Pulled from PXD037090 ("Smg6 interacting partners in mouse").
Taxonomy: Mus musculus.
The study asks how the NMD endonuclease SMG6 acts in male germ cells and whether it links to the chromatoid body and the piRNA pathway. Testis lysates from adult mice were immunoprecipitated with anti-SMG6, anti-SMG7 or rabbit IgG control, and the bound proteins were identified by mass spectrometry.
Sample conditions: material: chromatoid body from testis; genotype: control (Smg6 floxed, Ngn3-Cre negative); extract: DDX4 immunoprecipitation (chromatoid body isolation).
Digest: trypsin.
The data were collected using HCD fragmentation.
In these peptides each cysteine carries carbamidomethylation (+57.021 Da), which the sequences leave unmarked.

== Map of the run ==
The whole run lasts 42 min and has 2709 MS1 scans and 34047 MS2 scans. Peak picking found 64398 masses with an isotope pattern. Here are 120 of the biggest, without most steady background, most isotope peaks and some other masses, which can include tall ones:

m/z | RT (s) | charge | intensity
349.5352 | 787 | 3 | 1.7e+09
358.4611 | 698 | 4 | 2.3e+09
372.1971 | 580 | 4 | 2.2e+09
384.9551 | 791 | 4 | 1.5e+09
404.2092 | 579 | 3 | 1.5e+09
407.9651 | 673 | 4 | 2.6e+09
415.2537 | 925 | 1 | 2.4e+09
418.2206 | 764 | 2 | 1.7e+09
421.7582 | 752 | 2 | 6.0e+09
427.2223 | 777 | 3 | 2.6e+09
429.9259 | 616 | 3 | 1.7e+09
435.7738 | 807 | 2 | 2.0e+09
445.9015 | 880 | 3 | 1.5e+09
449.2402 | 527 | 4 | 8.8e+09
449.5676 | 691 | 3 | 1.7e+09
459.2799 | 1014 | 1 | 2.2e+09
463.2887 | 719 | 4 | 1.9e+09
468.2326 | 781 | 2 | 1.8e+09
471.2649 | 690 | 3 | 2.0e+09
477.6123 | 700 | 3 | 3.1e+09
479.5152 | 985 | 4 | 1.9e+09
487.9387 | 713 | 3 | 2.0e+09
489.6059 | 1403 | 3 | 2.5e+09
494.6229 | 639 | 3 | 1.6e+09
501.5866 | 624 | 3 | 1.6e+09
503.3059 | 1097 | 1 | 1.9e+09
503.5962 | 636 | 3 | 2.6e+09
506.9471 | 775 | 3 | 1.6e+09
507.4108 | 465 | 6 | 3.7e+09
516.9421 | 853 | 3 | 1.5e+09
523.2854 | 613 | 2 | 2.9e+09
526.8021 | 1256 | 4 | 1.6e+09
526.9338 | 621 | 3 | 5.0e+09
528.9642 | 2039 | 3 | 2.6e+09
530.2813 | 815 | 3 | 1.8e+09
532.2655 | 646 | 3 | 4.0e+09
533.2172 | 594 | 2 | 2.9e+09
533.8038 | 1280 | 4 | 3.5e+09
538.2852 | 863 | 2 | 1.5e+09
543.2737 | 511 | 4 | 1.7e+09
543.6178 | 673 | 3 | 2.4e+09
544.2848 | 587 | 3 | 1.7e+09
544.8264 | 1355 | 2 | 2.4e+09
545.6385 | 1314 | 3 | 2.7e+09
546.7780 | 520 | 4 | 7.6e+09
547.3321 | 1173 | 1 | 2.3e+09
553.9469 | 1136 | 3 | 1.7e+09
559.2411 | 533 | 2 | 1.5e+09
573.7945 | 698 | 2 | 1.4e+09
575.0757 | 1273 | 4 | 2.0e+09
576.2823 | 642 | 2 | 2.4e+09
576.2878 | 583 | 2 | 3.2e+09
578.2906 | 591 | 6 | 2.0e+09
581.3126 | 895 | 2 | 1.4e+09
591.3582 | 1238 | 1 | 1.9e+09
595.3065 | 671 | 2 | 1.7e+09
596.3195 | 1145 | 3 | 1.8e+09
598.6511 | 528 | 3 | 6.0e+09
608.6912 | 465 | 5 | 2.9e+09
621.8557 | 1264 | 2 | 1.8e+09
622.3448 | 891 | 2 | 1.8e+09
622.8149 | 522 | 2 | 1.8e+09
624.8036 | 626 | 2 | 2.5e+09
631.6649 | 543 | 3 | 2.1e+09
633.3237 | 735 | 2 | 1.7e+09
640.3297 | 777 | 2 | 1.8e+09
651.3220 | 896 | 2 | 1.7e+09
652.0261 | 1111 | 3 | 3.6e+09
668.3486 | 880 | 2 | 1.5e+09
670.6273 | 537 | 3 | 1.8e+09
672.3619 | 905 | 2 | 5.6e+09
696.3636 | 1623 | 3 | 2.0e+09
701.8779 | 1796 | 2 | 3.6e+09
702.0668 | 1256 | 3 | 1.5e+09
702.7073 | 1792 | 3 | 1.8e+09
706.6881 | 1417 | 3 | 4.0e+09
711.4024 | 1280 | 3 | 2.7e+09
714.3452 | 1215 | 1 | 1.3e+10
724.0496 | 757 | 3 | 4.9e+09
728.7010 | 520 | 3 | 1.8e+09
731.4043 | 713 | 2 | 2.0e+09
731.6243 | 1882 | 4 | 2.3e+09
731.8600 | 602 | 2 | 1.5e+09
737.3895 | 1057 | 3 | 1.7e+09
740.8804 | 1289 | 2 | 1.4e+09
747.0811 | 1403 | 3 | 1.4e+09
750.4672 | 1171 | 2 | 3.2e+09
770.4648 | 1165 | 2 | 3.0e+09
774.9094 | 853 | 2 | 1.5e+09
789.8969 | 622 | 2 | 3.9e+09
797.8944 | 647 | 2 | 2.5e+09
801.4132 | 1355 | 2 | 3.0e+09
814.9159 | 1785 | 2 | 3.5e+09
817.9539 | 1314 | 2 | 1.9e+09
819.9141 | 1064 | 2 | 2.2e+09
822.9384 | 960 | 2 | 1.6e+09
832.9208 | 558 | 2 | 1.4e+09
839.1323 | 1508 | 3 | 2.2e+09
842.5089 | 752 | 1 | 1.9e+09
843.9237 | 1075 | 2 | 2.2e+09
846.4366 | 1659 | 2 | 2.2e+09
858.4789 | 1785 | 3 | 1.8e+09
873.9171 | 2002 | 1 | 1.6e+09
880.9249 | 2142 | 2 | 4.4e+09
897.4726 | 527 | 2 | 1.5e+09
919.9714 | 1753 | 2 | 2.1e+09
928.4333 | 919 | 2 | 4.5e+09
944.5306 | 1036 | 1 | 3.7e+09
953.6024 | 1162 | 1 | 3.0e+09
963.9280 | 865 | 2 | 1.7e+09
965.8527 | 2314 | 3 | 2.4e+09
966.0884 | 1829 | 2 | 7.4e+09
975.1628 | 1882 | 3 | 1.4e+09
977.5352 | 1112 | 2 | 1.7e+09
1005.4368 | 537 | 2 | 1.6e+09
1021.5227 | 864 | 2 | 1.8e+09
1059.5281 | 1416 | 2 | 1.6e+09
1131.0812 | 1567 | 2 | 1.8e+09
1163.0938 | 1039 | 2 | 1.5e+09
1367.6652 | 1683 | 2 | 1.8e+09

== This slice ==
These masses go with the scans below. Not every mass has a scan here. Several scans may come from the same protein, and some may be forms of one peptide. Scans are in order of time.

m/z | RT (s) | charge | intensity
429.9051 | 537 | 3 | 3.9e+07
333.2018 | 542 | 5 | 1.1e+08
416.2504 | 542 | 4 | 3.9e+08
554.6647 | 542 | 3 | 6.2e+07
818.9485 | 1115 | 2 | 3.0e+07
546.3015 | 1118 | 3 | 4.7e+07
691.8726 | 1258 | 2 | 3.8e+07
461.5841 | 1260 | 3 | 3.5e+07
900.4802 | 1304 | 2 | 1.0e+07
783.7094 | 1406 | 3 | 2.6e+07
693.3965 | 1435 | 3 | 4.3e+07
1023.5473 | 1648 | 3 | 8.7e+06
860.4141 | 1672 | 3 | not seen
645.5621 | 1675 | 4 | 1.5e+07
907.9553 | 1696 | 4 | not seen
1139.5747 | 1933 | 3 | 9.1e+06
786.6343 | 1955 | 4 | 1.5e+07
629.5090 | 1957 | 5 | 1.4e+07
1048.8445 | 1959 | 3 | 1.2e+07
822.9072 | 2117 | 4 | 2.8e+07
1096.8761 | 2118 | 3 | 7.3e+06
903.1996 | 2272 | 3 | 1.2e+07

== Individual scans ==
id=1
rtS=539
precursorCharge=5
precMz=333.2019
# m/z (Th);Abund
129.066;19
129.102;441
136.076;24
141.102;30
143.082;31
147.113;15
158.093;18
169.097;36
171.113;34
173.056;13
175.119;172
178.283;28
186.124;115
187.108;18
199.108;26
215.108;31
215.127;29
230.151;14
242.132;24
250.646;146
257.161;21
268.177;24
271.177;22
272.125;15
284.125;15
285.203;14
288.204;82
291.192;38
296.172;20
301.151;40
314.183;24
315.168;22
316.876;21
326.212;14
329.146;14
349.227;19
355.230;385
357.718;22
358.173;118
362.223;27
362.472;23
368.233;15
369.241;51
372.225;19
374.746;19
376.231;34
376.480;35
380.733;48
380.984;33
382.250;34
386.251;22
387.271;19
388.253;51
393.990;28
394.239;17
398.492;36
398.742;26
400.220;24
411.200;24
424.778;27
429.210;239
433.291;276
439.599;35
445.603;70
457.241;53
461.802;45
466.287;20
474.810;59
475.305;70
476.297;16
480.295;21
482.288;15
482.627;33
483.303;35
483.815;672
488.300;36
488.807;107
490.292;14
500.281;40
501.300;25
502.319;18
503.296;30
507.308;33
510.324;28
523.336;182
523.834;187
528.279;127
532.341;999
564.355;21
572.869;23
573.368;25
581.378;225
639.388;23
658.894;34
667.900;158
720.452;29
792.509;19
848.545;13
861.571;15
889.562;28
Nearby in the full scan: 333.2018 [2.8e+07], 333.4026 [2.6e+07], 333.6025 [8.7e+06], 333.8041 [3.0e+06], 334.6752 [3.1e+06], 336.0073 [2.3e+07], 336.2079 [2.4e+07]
Peak annotations: 175.119 y1+ +R; 288.204 y2+ +L; 387.271 y3+ +V; 581.378 y5+ +PP; 291.192 y5++; 369.241 y6++ +R; 433.291 y7++ +K; 483.815 y8++ +T; 532.341 y9++ +P; 355.230 y9+++; 388.253 y10+++ +V; 639.388 y11++ +D; 667.900 y12++ +G; 445.603 y12+++; 488.300 y13+++ +K; 507.308 y14+++ +G; 143.082 b2+ +AA; 158.093 y1-NH3+; 271.177 y2-NH3+; 564.355 y5-NH3+; 720.452 y6-NH3+; 848.545 y7-NH3+; 424.778 y7-NH3++; 474.810 y8-H2O++; 475.305 y8-NH3++; 523.336 y9-H2O++; 523.834 y9-NH3++; 572.869 y10-H2O++; 573.368 y10-NH3++; 658.894 y12-H2O++; 129.066 internal AG; 171.113 internal PT-CO; 173.056 internal GD; 186.124 internal GK; 199.108 internal PT; 230.151 internal TK; 257.161 internal AGK; 272.125 internal GDV; 285.203 internal KR; 301.151 internal KGD; 314.183 internal AGKG; 358.173 internal GKGD; 386.251 internal TKR; 400.220 internal KGDV; 483.303 internal PTKR
Interpretation: AAGKGDVPTKRPPVLR
Conf.: very high, 99%
Source protein: Large ribosomal subunit protein eL8 (Rpl7a, P12970)

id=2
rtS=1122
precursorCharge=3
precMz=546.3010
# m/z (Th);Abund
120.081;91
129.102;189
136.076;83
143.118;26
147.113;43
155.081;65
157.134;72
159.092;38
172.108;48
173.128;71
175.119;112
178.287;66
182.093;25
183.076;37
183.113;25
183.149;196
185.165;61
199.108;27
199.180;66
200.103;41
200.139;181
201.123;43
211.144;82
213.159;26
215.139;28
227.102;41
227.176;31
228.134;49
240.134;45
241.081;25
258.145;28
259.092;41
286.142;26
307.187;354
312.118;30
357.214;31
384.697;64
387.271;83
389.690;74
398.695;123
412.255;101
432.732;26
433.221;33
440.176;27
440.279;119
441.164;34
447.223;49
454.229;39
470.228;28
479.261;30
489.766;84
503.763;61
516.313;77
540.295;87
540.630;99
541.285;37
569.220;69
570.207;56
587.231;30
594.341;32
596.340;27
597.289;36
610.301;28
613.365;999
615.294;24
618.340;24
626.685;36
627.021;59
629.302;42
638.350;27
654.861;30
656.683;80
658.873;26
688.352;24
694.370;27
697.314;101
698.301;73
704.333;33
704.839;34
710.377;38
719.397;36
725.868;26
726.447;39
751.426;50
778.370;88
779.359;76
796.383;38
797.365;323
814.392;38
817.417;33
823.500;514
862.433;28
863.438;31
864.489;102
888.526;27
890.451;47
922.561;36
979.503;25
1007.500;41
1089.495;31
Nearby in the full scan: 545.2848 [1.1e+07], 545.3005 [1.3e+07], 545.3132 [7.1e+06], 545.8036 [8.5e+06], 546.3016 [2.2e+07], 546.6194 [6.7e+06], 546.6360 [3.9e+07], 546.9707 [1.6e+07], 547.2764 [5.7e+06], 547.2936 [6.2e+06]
Peak annotations: 175.119 y1+ +R; 387.271 y3+ +LV; 516.313 y4+ +E; 613.365 y5+ +P; 307.187 y5++; 726.447 y6+ +L; 823.500 y7+ +P; 412.255 y7++; 719.397 y12++; 200.103 b2+ +QA; 587.231 b5+ +EEE; 814.392 b7+ +KV; 596.340 y5-NH3+; 182.093 b2-H2O+; 183.076 b2-NH3+; 312.118 b3-NH3+; 440.176 b4-H2O+; 441.164 b4-NH3+; 569.220 b5-H2O+; 570.207 b5-NH3+; 697.314 b6-H2O+; 698.301 b6-NH3+; 796.383 b7-H2O+; 797.365 b7-NH3+; 398.695 b7-H2O++; 447.223 b8-H2O++; 1007.500 b9-NH3+; 503.763 b9-H2O++; 172.108 a2+; 540.295 precursor-H2O+++; 540.630 precursor-NH3+++; 183.149 internal PL-CO; 185.165 internal LV-CO; 199.108 internal PE-CO; 211.144 internal PL; 213.159 internal LV; 227.102 internal PE; 240.134 internal EK-H2O; 241.081 internal EE-H2O; 258.145 internal EK; 259.092 internal EE; 357.214 internal EKV
Interpretation: QAEEEKVPLPELVR
Conf.: very high, 99%
Source protein: Ubiquitin carboxyl-terminal hydrolase 5 (Usp5, P56399)

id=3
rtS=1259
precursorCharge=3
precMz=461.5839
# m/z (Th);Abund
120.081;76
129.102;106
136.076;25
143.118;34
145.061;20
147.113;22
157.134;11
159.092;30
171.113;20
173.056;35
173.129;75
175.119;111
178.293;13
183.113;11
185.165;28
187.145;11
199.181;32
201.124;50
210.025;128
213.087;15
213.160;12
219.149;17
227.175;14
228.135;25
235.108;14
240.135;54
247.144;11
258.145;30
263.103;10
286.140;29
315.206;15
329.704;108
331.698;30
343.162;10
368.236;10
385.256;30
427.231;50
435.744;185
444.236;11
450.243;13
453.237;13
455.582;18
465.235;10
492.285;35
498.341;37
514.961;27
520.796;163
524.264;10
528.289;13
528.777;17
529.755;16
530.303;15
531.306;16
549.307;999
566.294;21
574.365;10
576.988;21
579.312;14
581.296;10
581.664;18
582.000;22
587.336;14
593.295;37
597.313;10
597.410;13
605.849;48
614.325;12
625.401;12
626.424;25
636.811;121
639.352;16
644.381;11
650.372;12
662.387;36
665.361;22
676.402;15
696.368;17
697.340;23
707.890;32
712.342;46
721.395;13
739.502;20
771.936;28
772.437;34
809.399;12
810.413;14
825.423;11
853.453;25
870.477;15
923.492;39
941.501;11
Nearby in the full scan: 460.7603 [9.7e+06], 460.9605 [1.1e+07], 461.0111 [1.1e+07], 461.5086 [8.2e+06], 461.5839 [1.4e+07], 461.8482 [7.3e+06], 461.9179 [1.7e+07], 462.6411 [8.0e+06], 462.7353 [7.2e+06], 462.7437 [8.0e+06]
Peak annotations: 175.119 y1+ +R; 329.704 y5++; 870.477 y7+ +PD; 435.744 y7++; 492.285 y8++ +L; 520.796 y9++ +G; 549.307 y10++ +G; 605.849 y11++ +L; 173.056 b2+ +DG; 286.140 b3+ +L; 343.162 b4+ +G; 528.289 y4-NH3+; 853.453 y7-NH3+; 427.231 y7-NH3++; 145.061 a2+; 258.145 a3+; 455.582 precursor-H2O+++; 143.118 internal GL-CO; 171.113 internal GL; 185.165 internal IV-CO; 213.087 internal PD; 213.160 internal IV; 228.135 internal GLG; 696.368 internal PDIVRD
Interpretation: DGLGGLPDIVRDR
Conf.: very high, 99%
Source protein: Ubiquitin carboxyl-terminal hydrolase 5 (Usp5, P56399)

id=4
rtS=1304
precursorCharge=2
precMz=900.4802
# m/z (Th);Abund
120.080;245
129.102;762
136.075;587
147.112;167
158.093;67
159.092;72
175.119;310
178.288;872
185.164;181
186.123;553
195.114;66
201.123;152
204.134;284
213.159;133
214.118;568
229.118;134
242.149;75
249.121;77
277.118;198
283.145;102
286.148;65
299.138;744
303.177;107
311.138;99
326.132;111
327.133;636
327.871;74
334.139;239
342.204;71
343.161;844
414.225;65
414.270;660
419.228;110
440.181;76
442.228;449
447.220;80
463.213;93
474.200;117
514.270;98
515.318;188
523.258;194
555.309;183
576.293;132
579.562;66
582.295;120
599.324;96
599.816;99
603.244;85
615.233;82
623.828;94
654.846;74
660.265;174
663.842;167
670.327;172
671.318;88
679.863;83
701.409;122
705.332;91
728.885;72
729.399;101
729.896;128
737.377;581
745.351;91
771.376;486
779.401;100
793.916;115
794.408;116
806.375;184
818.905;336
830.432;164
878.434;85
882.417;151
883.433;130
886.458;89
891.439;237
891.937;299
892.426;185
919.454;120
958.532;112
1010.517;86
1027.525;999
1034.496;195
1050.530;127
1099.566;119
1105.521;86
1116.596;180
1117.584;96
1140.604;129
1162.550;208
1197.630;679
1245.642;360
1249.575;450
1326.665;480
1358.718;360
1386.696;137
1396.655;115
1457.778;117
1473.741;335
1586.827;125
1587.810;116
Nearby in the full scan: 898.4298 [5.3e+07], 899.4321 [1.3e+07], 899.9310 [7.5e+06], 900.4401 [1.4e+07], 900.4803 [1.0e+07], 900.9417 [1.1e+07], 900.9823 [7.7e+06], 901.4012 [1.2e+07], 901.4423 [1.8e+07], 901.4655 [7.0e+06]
Peak annotations: 147.112 y1+ +K; 204.134 y2+ +G; 414.270 y4+ +PL; 515.318 y5+ +T; 701.409 y6+ +W; 830.432 y7+ +E; 958.532 y8+ +K; 1116.596 y10+ +SA; 1245.642 y11+ +E; 1358.718 y12+ +I; 679.863 y12++; 1457.778 y13+ +V; 729.399 y13++; 1586.827 y14+ +E; 793.916 y14++; 214.118 b2+ +NV; 343.161 b3+ +E; 442.228 b4+ +V; 555.309 b5+ +I; 771.376 b7+ +ES; 1099.566 b10+ +AKE; 1386.696 b12+ +WT; 129.102 y1-H2O+; 326.132 b3-NH3+; 818.905 b15-NH3++; 186.123 a2+; 159.092 W immonium; 729.896 y13++ isotope
Interpretation: NVEVIESAKEWTPLGK
Conf.: very high, 99%
Source protein: AP-3 complex subunit beta-1 (Ap3b1, Q9Z1T1)

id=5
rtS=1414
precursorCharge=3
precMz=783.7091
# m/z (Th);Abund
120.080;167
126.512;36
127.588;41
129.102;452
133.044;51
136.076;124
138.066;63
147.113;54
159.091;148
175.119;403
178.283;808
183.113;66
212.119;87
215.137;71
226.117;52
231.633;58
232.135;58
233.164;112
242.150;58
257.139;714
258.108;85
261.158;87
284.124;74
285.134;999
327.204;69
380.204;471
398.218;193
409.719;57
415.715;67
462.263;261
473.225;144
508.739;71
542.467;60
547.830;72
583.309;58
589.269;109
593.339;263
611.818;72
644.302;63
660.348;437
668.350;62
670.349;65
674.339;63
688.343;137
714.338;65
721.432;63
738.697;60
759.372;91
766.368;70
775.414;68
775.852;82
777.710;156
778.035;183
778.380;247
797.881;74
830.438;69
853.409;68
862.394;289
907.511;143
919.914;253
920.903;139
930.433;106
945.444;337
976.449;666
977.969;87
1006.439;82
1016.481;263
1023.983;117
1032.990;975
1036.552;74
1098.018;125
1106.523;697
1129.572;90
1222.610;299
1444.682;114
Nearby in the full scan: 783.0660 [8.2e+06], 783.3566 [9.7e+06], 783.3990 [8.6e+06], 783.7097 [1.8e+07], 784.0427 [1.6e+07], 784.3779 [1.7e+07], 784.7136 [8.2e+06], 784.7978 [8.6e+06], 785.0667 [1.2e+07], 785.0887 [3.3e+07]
Peak annotations: 175.119 y1+ +R; 462.263 y3+ +MR; 231.633 y3++; 409.719 y6++ +QLD; 660.348 y10++; 797.881 y12++ +CD; 862.394 y13++ +E; 919.914 y14++ +D; 976.449 y15++ +L; 1032.990 y16++ +I; 1106.523 y17++ +F; 285.134 b2+ +HF; 398.218 b3+ +I; 930.433 y7-NH3+; 853.409 y13-H2O++; 1023.983 y16-H2O++; 1098.018 y17-NH3++; 380.204 b3-H2O+; 257.139 a2+; 777.710 precursor-H2O+++; 778.035 precursor-NH3+++; 233.164 internal FI-CO; 242.150 internal QL; 258.108 internal EQ; 261.158 internal FI; 120.080 F immonium; 133.044 C(cam) immonium
Interpretation: HFILDECDKMLEQLDMRR
Conf.: very high, 99%
Source protein: Spliceosome RNA helicase Ddx39b (Ddx39b, Q9Z1N5)
Apparently also in the isolation window: RMATEVAADALGEEWKGYVVR (3+), giving 593.339 y5+; 688.343 b6+; 721.432 y6+; 907.511 y7+; 945.444 b9+; 1016.481 b10+; 1036.552 y8+; 1129.572 b11+; 1222.610 y10+

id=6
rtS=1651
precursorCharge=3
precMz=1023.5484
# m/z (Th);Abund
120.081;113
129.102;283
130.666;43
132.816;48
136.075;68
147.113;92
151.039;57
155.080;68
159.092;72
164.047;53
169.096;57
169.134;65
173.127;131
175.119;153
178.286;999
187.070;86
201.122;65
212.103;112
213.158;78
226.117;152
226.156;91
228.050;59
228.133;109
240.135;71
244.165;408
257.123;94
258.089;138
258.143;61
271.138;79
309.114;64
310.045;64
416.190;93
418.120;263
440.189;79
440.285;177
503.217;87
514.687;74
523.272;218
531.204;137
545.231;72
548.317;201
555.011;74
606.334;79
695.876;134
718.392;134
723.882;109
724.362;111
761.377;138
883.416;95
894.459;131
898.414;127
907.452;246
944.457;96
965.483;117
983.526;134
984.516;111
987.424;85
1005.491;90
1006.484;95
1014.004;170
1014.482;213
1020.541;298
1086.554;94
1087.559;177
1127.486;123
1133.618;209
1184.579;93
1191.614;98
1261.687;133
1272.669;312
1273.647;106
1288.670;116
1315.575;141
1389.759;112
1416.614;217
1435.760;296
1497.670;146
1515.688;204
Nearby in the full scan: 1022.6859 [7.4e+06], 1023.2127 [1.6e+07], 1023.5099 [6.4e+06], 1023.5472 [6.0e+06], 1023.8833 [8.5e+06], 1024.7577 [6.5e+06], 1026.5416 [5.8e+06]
Peak annotations: -
Interpretation: unidentified

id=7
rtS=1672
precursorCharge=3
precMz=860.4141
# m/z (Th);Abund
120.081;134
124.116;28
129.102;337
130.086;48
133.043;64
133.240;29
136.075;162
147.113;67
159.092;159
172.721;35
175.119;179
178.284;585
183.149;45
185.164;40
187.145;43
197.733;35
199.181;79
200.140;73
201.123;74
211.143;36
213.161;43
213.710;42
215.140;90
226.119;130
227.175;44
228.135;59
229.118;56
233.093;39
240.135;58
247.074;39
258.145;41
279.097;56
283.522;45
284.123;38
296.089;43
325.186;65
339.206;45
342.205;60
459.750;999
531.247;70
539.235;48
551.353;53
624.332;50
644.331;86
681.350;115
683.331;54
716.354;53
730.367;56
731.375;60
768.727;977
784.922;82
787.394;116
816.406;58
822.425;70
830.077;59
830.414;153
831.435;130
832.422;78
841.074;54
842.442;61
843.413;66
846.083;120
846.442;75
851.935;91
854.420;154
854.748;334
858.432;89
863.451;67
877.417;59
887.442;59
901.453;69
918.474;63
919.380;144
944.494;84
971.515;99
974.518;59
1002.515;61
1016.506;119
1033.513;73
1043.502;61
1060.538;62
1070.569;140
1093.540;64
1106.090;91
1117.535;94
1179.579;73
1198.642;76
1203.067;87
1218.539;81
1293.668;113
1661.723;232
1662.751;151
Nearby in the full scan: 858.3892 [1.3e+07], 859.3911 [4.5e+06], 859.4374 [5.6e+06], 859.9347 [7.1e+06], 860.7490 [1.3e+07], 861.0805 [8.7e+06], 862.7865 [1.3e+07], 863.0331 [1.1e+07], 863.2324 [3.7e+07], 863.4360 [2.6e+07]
Peak annotations: 175.119 y1+ +R; 459.750 y8++; 1033.513 y9+ +D; 624.332 y11++ +LT; 681.350 y12++ +N; 944.494 y16++; 768.727 y19+++ +MRE; 919.380 b7+; 1218.539 b9+ +WL; 1661.723 b13+; 1203.067 b20++; 531.247 y4-NH3+; 644.331 y5-NH3+; 901.453 y8-NH3+; 1016.506 y9-NH3+; 1117.535 y10-NH3+; 822.425 y14-NH3++; 133.043 a1+; 854.420 precursor-H2O+++; 854.748 precursor-NH3+++; 240.135 internal GSI-H2O; 258.145 internal GSI; 159.092 W immonium
Interpretation: CDMRENLWLNLTDGSILCGRR
Conf.: high, 90%
Source protein: Ubiquitin carboxyl-terminal hydrolase 5 (Usp5, P56399)

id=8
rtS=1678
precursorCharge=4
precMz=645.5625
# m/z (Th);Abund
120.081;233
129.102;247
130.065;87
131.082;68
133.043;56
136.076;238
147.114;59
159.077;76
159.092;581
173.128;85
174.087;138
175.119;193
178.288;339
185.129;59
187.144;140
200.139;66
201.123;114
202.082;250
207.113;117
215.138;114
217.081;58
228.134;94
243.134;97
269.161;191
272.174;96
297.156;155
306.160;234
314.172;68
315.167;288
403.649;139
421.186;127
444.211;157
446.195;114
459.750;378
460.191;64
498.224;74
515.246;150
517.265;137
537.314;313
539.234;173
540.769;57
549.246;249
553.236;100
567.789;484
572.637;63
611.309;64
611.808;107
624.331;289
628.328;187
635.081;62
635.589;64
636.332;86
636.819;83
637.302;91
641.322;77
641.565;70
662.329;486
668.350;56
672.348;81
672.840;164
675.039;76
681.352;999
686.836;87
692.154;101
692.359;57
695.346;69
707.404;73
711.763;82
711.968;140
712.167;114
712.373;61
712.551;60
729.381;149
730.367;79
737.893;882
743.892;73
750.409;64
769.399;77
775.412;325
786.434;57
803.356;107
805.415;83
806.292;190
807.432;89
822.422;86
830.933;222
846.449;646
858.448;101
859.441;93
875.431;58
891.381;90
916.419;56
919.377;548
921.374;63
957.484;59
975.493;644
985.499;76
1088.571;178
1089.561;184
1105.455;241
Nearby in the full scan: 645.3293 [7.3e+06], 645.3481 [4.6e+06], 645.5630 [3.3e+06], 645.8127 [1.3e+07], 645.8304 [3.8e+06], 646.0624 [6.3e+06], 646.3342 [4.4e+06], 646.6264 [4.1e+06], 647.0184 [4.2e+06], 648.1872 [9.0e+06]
The same neutral mass as scan 7, at another charge and at about the same time. Shared peaks include scan 7's b7+, y1+, y8++, y11++ and y12++.
Peak annotations: 175.119 y1+ +R; 459.750 y8++; 517.265 y9++ +D; 567.789 y10++ +T; 624.331 y11++ +L; 681.352 y12++ +N; 737.893 y13++ +L; 830.933 y14++ +W; 806.292 b6+; 403.649 b6++; 919.377 b7+ +L; 460.191 b7++; 1105.455 b8+ +W; 553.236 b8++; 672.348 y12-H2O++; 672.840 y12-NH3++; 729.381 y13-NH3++; 822.422 y14-NH3++; 133.043 a1+; 891.381 a7+; 159.092 W immonium
Interpretation: CDMRENLWLNLTDGSILCGRR
Conf.: high, 90%
Source protein: Ubiquitin carboxyl-terminal hydrolase 5 (Usp5, P56399)
Apparently also in the isolation window: NSLEALLQDMR (2+), giving 202.082 b2+; 306.160 y2+; 315.167 b3+; 421.186 y3+; 444.211 b4+; 515.246 b5+; 549.246 y4+; 628.328 b6+; 662.329 y5+; 775.412 y6+; 846.449 y7+; 975.493 y8+; 1088.571 y9+

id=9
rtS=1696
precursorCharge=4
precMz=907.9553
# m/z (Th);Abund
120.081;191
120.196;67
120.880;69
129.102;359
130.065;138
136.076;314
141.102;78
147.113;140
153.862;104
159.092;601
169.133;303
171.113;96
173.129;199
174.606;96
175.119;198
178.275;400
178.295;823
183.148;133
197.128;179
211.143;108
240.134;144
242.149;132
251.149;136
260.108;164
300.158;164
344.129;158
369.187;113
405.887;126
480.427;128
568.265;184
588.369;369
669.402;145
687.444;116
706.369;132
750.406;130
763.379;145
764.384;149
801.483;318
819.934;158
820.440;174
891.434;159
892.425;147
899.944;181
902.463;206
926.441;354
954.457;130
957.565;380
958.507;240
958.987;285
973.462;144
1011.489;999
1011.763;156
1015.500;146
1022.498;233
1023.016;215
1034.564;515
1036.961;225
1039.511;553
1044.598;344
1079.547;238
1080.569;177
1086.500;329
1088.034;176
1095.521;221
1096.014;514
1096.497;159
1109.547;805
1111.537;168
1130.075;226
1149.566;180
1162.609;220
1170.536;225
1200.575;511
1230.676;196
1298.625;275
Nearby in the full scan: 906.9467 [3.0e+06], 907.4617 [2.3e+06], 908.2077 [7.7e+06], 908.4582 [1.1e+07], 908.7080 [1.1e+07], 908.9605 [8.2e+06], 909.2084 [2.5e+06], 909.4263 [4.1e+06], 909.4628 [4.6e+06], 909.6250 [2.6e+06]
Peak annotations: 147.113 y1+ +K; 568.265 y4+ +YEE; 1109.547 y19++; 1079.547 y27+++; 763.379 b6+; 926.441 b7+ +Y; 1039.511 b8+ +I; 1298.625 b10+ +MQ; 706.369 b11++ +L; 1011.489 b17++; 129.102 y1-H2O+; 954.457 y16-NH3++; 1022.498 b8-NH3+; 344.129 internal PMD; 136.076 Y immonium
Interpretation: YTQRVDYIMQLPVPMDAALNKEELLEYEEK
Conf.: high, 90%
Source protein: Ubiquitin carboxyl-terminal hydrolase 5 (Usp5, P56399)

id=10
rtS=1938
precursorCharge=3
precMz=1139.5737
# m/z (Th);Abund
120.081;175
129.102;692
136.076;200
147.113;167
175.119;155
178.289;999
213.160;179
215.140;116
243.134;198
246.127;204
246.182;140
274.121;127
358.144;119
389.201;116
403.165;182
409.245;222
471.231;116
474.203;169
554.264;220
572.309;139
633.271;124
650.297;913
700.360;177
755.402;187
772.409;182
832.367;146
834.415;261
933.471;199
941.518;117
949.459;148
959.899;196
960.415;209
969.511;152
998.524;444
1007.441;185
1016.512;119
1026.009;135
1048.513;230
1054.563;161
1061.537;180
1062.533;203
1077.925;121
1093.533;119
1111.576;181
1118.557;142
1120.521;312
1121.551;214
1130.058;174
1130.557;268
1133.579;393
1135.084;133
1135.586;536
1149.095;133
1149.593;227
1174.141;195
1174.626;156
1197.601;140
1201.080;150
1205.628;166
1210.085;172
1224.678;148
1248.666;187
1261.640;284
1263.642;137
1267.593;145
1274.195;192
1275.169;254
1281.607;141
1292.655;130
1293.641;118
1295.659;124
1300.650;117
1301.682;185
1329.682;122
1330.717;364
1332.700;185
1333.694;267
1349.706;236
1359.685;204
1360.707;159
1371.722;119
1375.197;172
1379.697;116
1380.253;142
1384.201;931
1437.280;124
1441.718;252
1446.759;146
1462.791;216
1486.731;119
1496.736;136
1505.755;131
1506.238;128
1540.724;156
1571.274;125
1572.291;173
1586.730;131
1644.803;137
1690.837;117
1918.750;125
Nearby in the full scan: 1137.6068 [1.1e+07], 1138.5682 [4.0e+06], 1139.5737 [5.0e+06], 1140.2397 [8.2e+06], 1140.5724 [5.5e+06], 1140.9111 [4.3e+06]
Peak annotations: 147.113 y1+ +K; 246.182 y2+ +V; 409.245 y3+ +Y; 572.309 y4+ +Y; 700.360 y5+ +Q; 941.518 y7+ +LQ; 998.524 y8+ +G; 1135.586 y9+ +H; 1248.666 y10+ +L; 1349.706 y11+ +T; 1462.791 y12+ +L; 1026.009 y17++; 1149.095 y19++ +FV; 1205.628 y20++ +I; 1384.201 y23++ +PME; 1441.718 y24++ +D; 1505.755 y25++ +Q; 1571.274 y26++ +M; 1644.803 y27++ +F; 650.297 b5+; 1007.441 b8+ +PME; 1120.521 b9+ +I; 1267.593 b10+ +F; 1210.085 b20++; 129.102 y1-H2O+; 1118.557 y9-NH3+; 1332.700 y11-NH3+; 1261.640 y21-NH3++; 1375.197 y23-H2O++; 1496.736 y25-H2O++; 389.201 b3-H2O+; 633.271 b5-NH3+; 1201.080 b20-H2O++; 1133.579 precursor-H2O+++; 215.140 internal LT; 243.134 internal EI; 358.144 internal PME; 554.264 internal QYYV; 120.081 F immonium; 136.076 Y immonium; 1149.593 y19++ isotope; 1333.694 y11-NH3+ isotope
Interpretation: KFMQDPMEIFVDDETKLTLHGLQQYYVK
Conf.: very high, 99%
Source protein: Spliceosome RNA helicase Ddx39b (Ddx39b, Q9Z1N5)

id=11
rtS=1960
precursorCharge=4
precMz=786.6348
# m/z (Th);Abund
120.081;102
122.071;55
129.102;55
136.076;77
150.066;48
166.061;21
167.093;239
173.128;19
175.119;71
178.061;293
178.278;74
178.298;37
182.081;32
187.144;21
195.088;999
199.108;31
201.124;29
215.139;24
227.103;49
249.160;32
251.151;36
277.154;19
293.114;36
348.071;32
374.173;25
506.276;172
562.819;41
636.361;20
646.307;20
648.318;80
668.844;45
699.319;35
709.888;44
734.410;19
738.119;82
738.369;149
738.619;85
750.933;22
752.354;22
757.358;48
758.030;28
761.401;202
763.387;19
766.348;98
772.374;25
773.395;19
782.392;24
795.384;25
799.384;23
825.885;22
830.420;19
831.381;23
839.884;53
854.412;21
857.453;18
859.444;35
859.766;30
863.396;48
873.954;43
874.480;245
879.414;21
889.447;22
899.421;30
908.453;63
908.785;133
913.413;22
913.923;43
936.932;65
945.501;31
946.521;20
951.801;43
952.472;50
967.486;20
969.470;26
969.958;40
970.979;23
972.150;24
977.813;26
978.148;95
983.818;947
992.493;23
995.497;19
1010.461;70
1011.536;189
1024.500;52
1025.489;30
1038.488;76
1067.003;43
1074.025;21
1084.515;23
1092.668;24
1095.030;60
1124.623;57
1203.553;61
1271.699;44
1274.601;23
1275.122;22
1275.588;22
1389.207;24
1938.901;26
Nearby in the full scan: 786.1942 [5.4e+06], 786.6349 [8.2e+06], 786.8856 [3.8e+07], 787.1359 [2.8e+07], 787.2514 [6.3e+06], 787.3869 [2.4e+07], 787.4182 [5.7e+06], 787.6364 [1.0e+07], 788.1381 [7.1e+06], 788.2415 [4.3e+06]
Peak annotations: 175.119 y1+ +R; 648.318 y5+; 761.401 y6+ +I; 874.480 y7+ +L; 1011.536 y8+ +H; 506.276 y8++; 1124.623 y9+ +L; 562.819 y9++; 1271.699 y10+ +F; 636.361 y10++; 709.888 y11++ +F; 873.954 y14++ +AQE; 995.497 y16++ +QD; 830.420 y20+++; 859.444 y21+++ +S; 908.453 y22+++ +F; 983.818 y24+++ +PE; 738.119 y24++++; 195.088 b2+ +GH; 699.319 b12++; 863.396 b15++ +AQE; 936.932 b16++ +F; 1010.461 b17++ +F; 1067.003 b18++ +L; 757.358 b19+++ +H; 857.453 y7-NH3+; 167.093 a2+; 782.392 precursor-NH3++++; 199.108 internal PE-CO; 227.103 internal PE; 251.151 internal LH; 374.173 internal PEF; 120.081 F immonium; 738.369 y24++++ isotope; 738.619 y24++++ 2nd isotope; 908.785 y22+++ isotope
Interpretation: GHPEFSTNRQQDAQEFFLHLINMVER
Conf.: very high, 99%
Source protein: Ubiquitin carboxyl-terminal hydrolase 5 (Usp5, P56399)

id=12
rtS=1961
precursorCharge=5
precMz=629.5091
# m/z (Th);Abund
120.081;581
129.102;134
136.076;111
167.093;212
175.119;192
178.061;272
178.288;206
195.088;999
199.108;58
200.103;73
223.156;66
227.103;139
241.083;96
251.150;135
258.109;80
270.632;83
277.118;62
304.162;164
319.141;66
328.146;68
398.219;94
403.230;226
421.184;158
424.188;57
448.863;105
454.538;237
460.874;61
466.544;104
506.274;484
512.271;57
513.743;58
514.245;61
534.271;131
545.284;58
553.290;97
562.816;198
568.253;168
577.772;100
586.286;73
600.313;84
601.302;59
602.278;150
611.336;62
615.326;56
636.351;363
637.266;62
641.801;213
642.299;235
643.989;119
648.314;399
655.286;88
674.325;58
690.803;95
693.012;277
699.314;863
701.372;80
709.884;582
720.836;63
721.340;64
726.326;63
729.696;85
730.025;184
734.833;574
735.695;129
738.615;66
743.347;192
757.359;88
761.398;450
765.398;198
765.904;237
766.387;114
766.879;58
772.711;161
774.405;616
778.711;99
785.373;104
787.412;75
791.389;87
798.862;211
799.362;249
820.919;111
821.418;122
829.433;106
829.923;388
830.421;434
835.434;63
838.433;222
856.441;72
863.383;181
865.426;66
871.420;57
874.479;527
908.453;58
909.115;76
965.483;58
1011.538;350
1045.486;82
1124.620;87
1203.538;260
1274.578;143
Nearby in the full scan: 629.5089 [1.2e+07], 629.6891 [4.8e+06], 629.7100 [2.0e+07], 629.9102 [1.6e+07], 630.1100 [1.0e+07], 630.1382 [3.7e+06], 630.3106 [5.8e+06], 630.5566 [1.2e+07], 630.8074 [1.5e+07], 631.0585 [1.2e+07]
Same neutral mass as scan 11, at another charge and at about the same time. Shared peaks include scan 11's y8+, y8++, y9+, y9++, y10++, y11++, y20+++ and y22+++.
Peak annotations: 175.119 y1+ +R; 304.162 y2+ +E; 403.230 y3+ +V; 534.271 y4+ +M; 648.314 y5+ +N; 761.398 y6+ +I; 874.479 y7+ +L; 1011.538 y8+ +H; 506.274 y8++; 1124.620 y9+ +L; 562.816 y9++; 636.351 y10++ +F; 709.884 y11++ +F; 774.405 y12++ +E; 838.433 y13++ +Q; 830.421 y20+++; 908.453 y22+++ +FS; 195.088 b2+ +GH; 421.184 b4+ +PE; 568.253 b5+ +F; 655.286 b6+ +S; 328.146 b6++; 513.743 b9++ +TNR; 577.772 b10++ +Q; 641.801 b11++ +Q; 699.314 b12++ +D; 466.544 b12+++; 734.833 b13++ +A; 798.862 b14++ +Q; 863.383 b15++ +E; 701.372 y11-NH3++; 765.398 y12-H2O++; 829.433 y13-H2O++; 829.923 y13-NH3++; 319.141 b6-H2O++; 690.803 b12-NH3++; 726.326 b13-NH3++; 167.093 a2+; 199.108 internal PE-CO; 200.103 internal AQ; 223.156 internal LH-CO; 227.103 internal PE; 251.150 internal LH; 258.109 internal QE; 277.118 internal EF; 398.219 internal FLH; 424.188 internal EFF; 545.284 internal FFLH; 120.081 F immonium; 514.245 b9++ isotope; 642.299 b11++ isotope; 765.904 y12-H2O++ isotope; 799.362 b14++ isotope
Interpretation: GHPEFSTNRQQDAQEFFLHLINMVER
Conf.: very high, 99%
Source protein: Ubiquitin carboxyl-terminal hydrolase 5 (Usp5, P56399)

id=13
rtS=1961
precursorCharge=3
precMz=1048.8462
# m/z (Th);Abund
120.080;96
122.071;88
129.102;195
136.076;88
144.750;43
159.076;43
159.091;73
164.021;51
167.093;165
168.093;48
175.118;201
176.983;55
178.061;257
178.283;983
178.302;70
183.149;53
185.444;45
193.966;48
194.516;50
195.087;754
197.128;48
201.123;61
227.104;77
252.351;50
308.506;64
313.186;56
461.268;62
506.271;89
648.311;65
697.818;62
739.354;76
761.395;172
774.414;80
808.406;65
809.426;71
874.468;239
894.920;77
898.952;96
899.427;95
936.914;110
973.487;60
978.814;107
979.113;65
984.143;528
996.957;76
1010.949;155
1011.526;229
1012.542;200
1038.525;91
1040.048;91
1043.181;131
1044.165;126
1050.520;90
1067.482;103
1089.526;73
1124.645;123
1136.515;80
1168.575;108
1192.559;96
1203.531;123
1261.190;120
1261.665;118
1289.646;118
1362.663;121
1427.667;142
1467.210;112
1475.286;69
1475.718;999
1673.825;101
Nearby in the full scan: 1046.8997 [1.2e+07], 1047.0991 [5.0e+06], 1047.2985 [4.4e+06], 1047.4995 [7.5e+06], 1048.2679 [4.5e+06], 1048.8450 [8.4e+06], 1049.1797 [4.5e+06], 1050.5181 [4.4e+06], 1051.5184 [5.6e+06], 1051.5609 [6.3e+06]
Peak annotations: 175.118 y1+ +R; 648.311 y5+; 761.395 y6+ +I; 874.468 y7+ +L; 1011.526 y8+ +H; 506.271 y8++; 1124.645 y9+ +L; 774.414 y12++ +EFF; 1362.663 y22++; 1475.718 y24++ +PE; 984.143 y24+++; 195.087 b2+ +GH; 1010.949 b17++; 1067.482 b18++ +L; 1192.559 b20++ +HL; 1050.520 y17-H2O++; 1467.210 y24-NH3++; 167.093 a2+; 1043.181 precursor-NH3+++; 227.104 internal PE; 120.080 F immonium
Interpretation: GHPEFSTN(+0.98)RQQDAQEFFLHLINMVER
Conf.: low, 40%
Other contenders: GHPEFSTNRQQDAQ(+0.98)EFFLHLINMVER (very low, 20%); GHPEFSTNRQQ(+0.98)DAQEFFLHLINMVER (very low, 15%); GHPEFSTNRQ(+0.98)QDAQEFFLHLINMVER (very low, 15%)
Source protein: Ubiquitin carboxyl-terminal hydrolase 5 (Usp5, P56399)

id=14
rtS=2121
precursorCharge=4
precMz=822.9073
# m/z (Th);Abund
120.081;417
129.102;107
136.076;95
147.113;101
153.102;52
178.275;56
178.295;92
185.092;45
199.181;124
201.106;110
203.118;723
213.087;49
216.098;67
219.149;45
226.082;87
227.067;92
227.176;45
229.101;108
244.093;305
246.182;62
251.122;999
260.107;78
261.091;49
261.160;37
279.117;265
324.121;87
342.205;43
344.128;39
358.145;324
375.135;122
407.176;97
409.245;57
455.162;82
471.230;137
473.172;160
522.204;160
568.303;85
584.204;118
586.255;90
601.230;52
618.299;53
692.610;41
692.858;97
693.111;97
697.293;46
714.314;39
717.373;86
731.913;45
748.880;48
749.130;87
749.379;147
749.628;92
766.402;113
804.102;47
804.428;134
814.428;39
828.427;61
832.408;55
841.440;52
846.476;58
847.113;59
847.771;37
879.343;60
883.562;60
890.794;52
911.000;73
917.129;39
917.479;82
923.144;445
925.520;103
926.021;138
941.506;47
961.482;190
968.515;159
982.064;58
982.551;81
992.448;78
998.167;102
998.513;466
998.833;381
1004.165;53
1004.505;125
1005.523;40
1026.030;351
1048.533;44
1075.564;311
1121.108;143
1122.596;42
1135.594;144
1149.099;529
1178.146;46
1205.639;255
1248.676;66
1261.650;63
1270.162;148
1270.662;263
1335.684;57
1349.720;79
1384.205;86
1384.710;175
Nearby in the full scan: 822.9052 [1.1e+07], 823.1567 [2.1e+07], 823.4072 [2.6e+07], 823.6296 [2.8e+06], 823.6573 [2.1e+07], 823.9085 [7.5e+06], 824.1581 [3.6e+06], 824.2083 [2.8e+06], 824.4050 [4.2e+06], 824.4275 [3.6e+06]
Against scan 10, the neutral mass is about 128.10 Da lighter. Recurring here: that scan's y7+, y9+, y10+, y11+, y17++, y19++, y20++ and y23++. Moved by the same mass: scan 10's b5+ to 522.204 (b4+ here), b8+ to 879.343 (b7+ here).
Peak annotations: 147.113 y1+ +K; 246.182 y2+ +V; 409.245 y3+ +Y; 828.427 y6+ +QQY; 941.506 y7+ +L; 1135.594 y9+ +HG; 568.303 y9++; 1248.676 y10+ +L; 1349.720 y11+ +T; 731.913 y12++ +L; 846.476 y14++ +TK; 911.000 y15++ +E; 968.515 y16++ +D; 1026.030 y17++ +D; 1075.564 y18++ +V; 717.373 y18+++; 1149.099 y19++ +F; 766.402 y19+++; 1205.639 y20++ +I; 804.102 y20+++; 1270.162 y21++ +E; 847.113 y21+++; 1335.684 y22++ +M; 890.794 y22+++; 1384.205 y23++ +P; 923.144 y23+++; 961.482 y24+++ +D; 1004.165 y25+++ +Q; 279.117 b2+ +FM; 407.176 b3+ +Q; 522.204 b4+ +D; 879.343 b7+ +PME; 129.102 y1-H2O+; 1261.650 y21-NH3++; 251.122 a2+; 185.092 internal DP-CO; 201.106 internal PM-CO; 213.087 internal DP; 216.098 internal QD-CO; 229.101 internal PM; 244.093 internal QD; 260.107 internal MQ; 261.091 internal ME; 261.160 internal IF; 344.128 internal DPM; 358.145 internal PME; 375.135 internal MQD; 471.230 internal PMEI; 473.172 internal DPME; 618.299 internal PMEIF; 120.081 F immonium; 136.076 Y immonium; 1004.505 y25+++ isotope; 1270.662 y21++ isotope; 1384.710 y23++ isotope
Interpretation: FMQDPMEIFVDDETKLTLHGLQQYYVK
Conf.: very high, 99%
Source protein: Spliceosome RNA helicase Ddx39b (Ddx39b, Q9Z1N5)

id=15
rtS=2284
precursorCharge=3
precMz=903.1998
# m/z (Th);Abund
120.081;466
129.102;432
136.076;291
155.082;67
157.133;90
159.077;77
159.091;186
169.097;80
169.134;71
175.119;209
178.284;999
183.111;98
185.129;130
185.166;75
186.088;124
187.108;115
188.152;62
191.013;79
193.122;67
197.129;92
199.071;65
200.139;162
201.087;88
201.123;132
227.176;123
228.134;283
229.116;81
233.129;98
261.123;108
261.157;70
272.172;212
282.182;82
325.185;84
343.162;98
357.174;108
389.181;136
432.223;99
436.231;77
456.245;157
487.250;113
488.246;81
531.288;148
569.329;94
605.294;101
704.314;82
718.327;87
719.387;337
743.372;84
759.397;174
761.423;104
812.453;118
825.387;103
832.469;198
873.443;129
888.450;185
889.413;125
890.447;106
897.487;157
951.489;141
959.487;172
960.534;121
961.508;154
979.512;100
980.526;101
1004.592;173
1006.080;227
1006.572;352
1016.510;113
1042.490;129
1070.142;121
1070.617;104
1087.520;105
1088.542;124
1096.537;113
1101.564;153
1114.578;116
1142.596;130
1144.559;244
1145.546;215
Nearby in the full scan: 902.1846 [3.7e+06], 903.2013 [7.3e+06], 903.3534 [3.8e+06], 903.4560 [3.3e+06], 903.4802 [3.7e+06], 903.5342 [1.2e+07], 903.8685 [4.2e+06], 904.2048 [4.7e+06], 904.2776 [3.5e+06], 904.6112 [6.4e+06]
Peak annotations: 175.119 y1+ +R; 719.387 y6+; 832.469 y7+ +L; 1006.080 y18++; 1070.142 y19++ +K; 228.134 b2+ +NL; 343.162 b3+ +D; 456.245 b4+ +L; 569.329 b5+ +L; 761.423 b14++; 200.139 a2+; 120.081 F immonium
Interpretation: NLDLLKPLEVLGSEILKLPFNSVR
Conf.: high, 90%
Source protein: Ubiquitin carboxyl-terminal hydrolase 26 (Usp26, Q99MX1)

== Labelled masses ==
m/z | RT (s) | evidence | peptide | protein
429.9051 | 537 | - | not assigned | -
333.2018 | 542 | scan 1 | AAGKGDVPTKRPPVLR | Rpl7a
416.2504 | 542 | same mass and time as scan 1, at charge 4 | AAGKGDVPTKRPPVLR | Rpl7a
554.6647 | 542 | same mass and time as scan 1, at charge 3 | AAGKGDVPTKRPPVLR | Rpl7a
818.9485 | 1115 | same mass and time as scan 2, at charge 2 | QAEEEKVPLPELVR | Usp5
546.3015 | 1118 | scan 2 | QAEEEKVPLPELVR | Usp5
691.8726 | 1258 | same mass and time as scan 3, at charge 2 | DGLGGLPDIVRDR | Usp5
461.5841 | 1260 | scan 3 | DGLGGLPDIVRDR | Usp5
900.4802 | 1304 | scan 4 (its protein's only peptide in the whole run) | NVEVIESAKEWTPLGK | Ap3b1 (rests on one peptide)
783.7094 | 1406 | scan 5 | HFILDECDKMLEQLDMRR | Ddx39b
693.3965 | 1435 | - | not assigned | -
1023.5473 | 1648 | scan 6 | not assigned | -
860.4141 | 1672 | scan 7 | CDMRENLWLNLTDGSILCGRR | Usp5
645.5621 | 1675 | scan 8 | CDMRENLWLNLTDGSILCGRR | Usp5
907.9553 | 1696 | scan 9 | YTQRVDYIMQLPVPMDAALNKEELLEYEEK | Usp5
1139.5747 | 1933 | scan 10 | KFMQDPMEIFVDDETKLTLHGLQQYYVK | Ddx39b
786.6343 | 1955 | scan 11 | GHPEFSTNRQQDAQEFFLHLINMVER | Usp5
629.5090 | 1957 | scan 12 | GHPEFSTNRQQDAQEFFLHLINMVER | Usp5
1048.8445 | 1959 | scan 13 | GHPEFSTN(+0.98)RQQDAQEFFLHLINMVER (uncertain) | Usp5
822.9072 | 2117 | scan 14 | FMQDPMEIFVDDETKLTLHGLQQYYVK | Ddx39b
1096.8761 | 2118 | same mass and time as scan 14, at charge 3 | FMQDPMEIFVDDETKLTLHGLQQYYVK | Ddx39b
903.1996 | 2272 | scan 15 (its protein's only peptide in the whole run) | NLDLLKPLEVLGSEILKLPFNSVR | Usp26 (rests on one peptide)

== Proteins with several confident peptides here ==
- Scans 2, 3, 7, 8, 9, 11, 12 and 13: 5 peptides of Ubiquitin carboxyl-terminal hydrolase 5 (Usp5, P56399). These scans cover residues 134-146, 202-222, 424-449, 479-508 and 511-524 of its 858 residues.
- Scans 5, 10 and 14: 3 peptides of Spliceosome RNA helicase Ddx39b (Ddx39b, Q9Z1N5). These scans cover residues 192-209 and 241-268 of its 428 residues.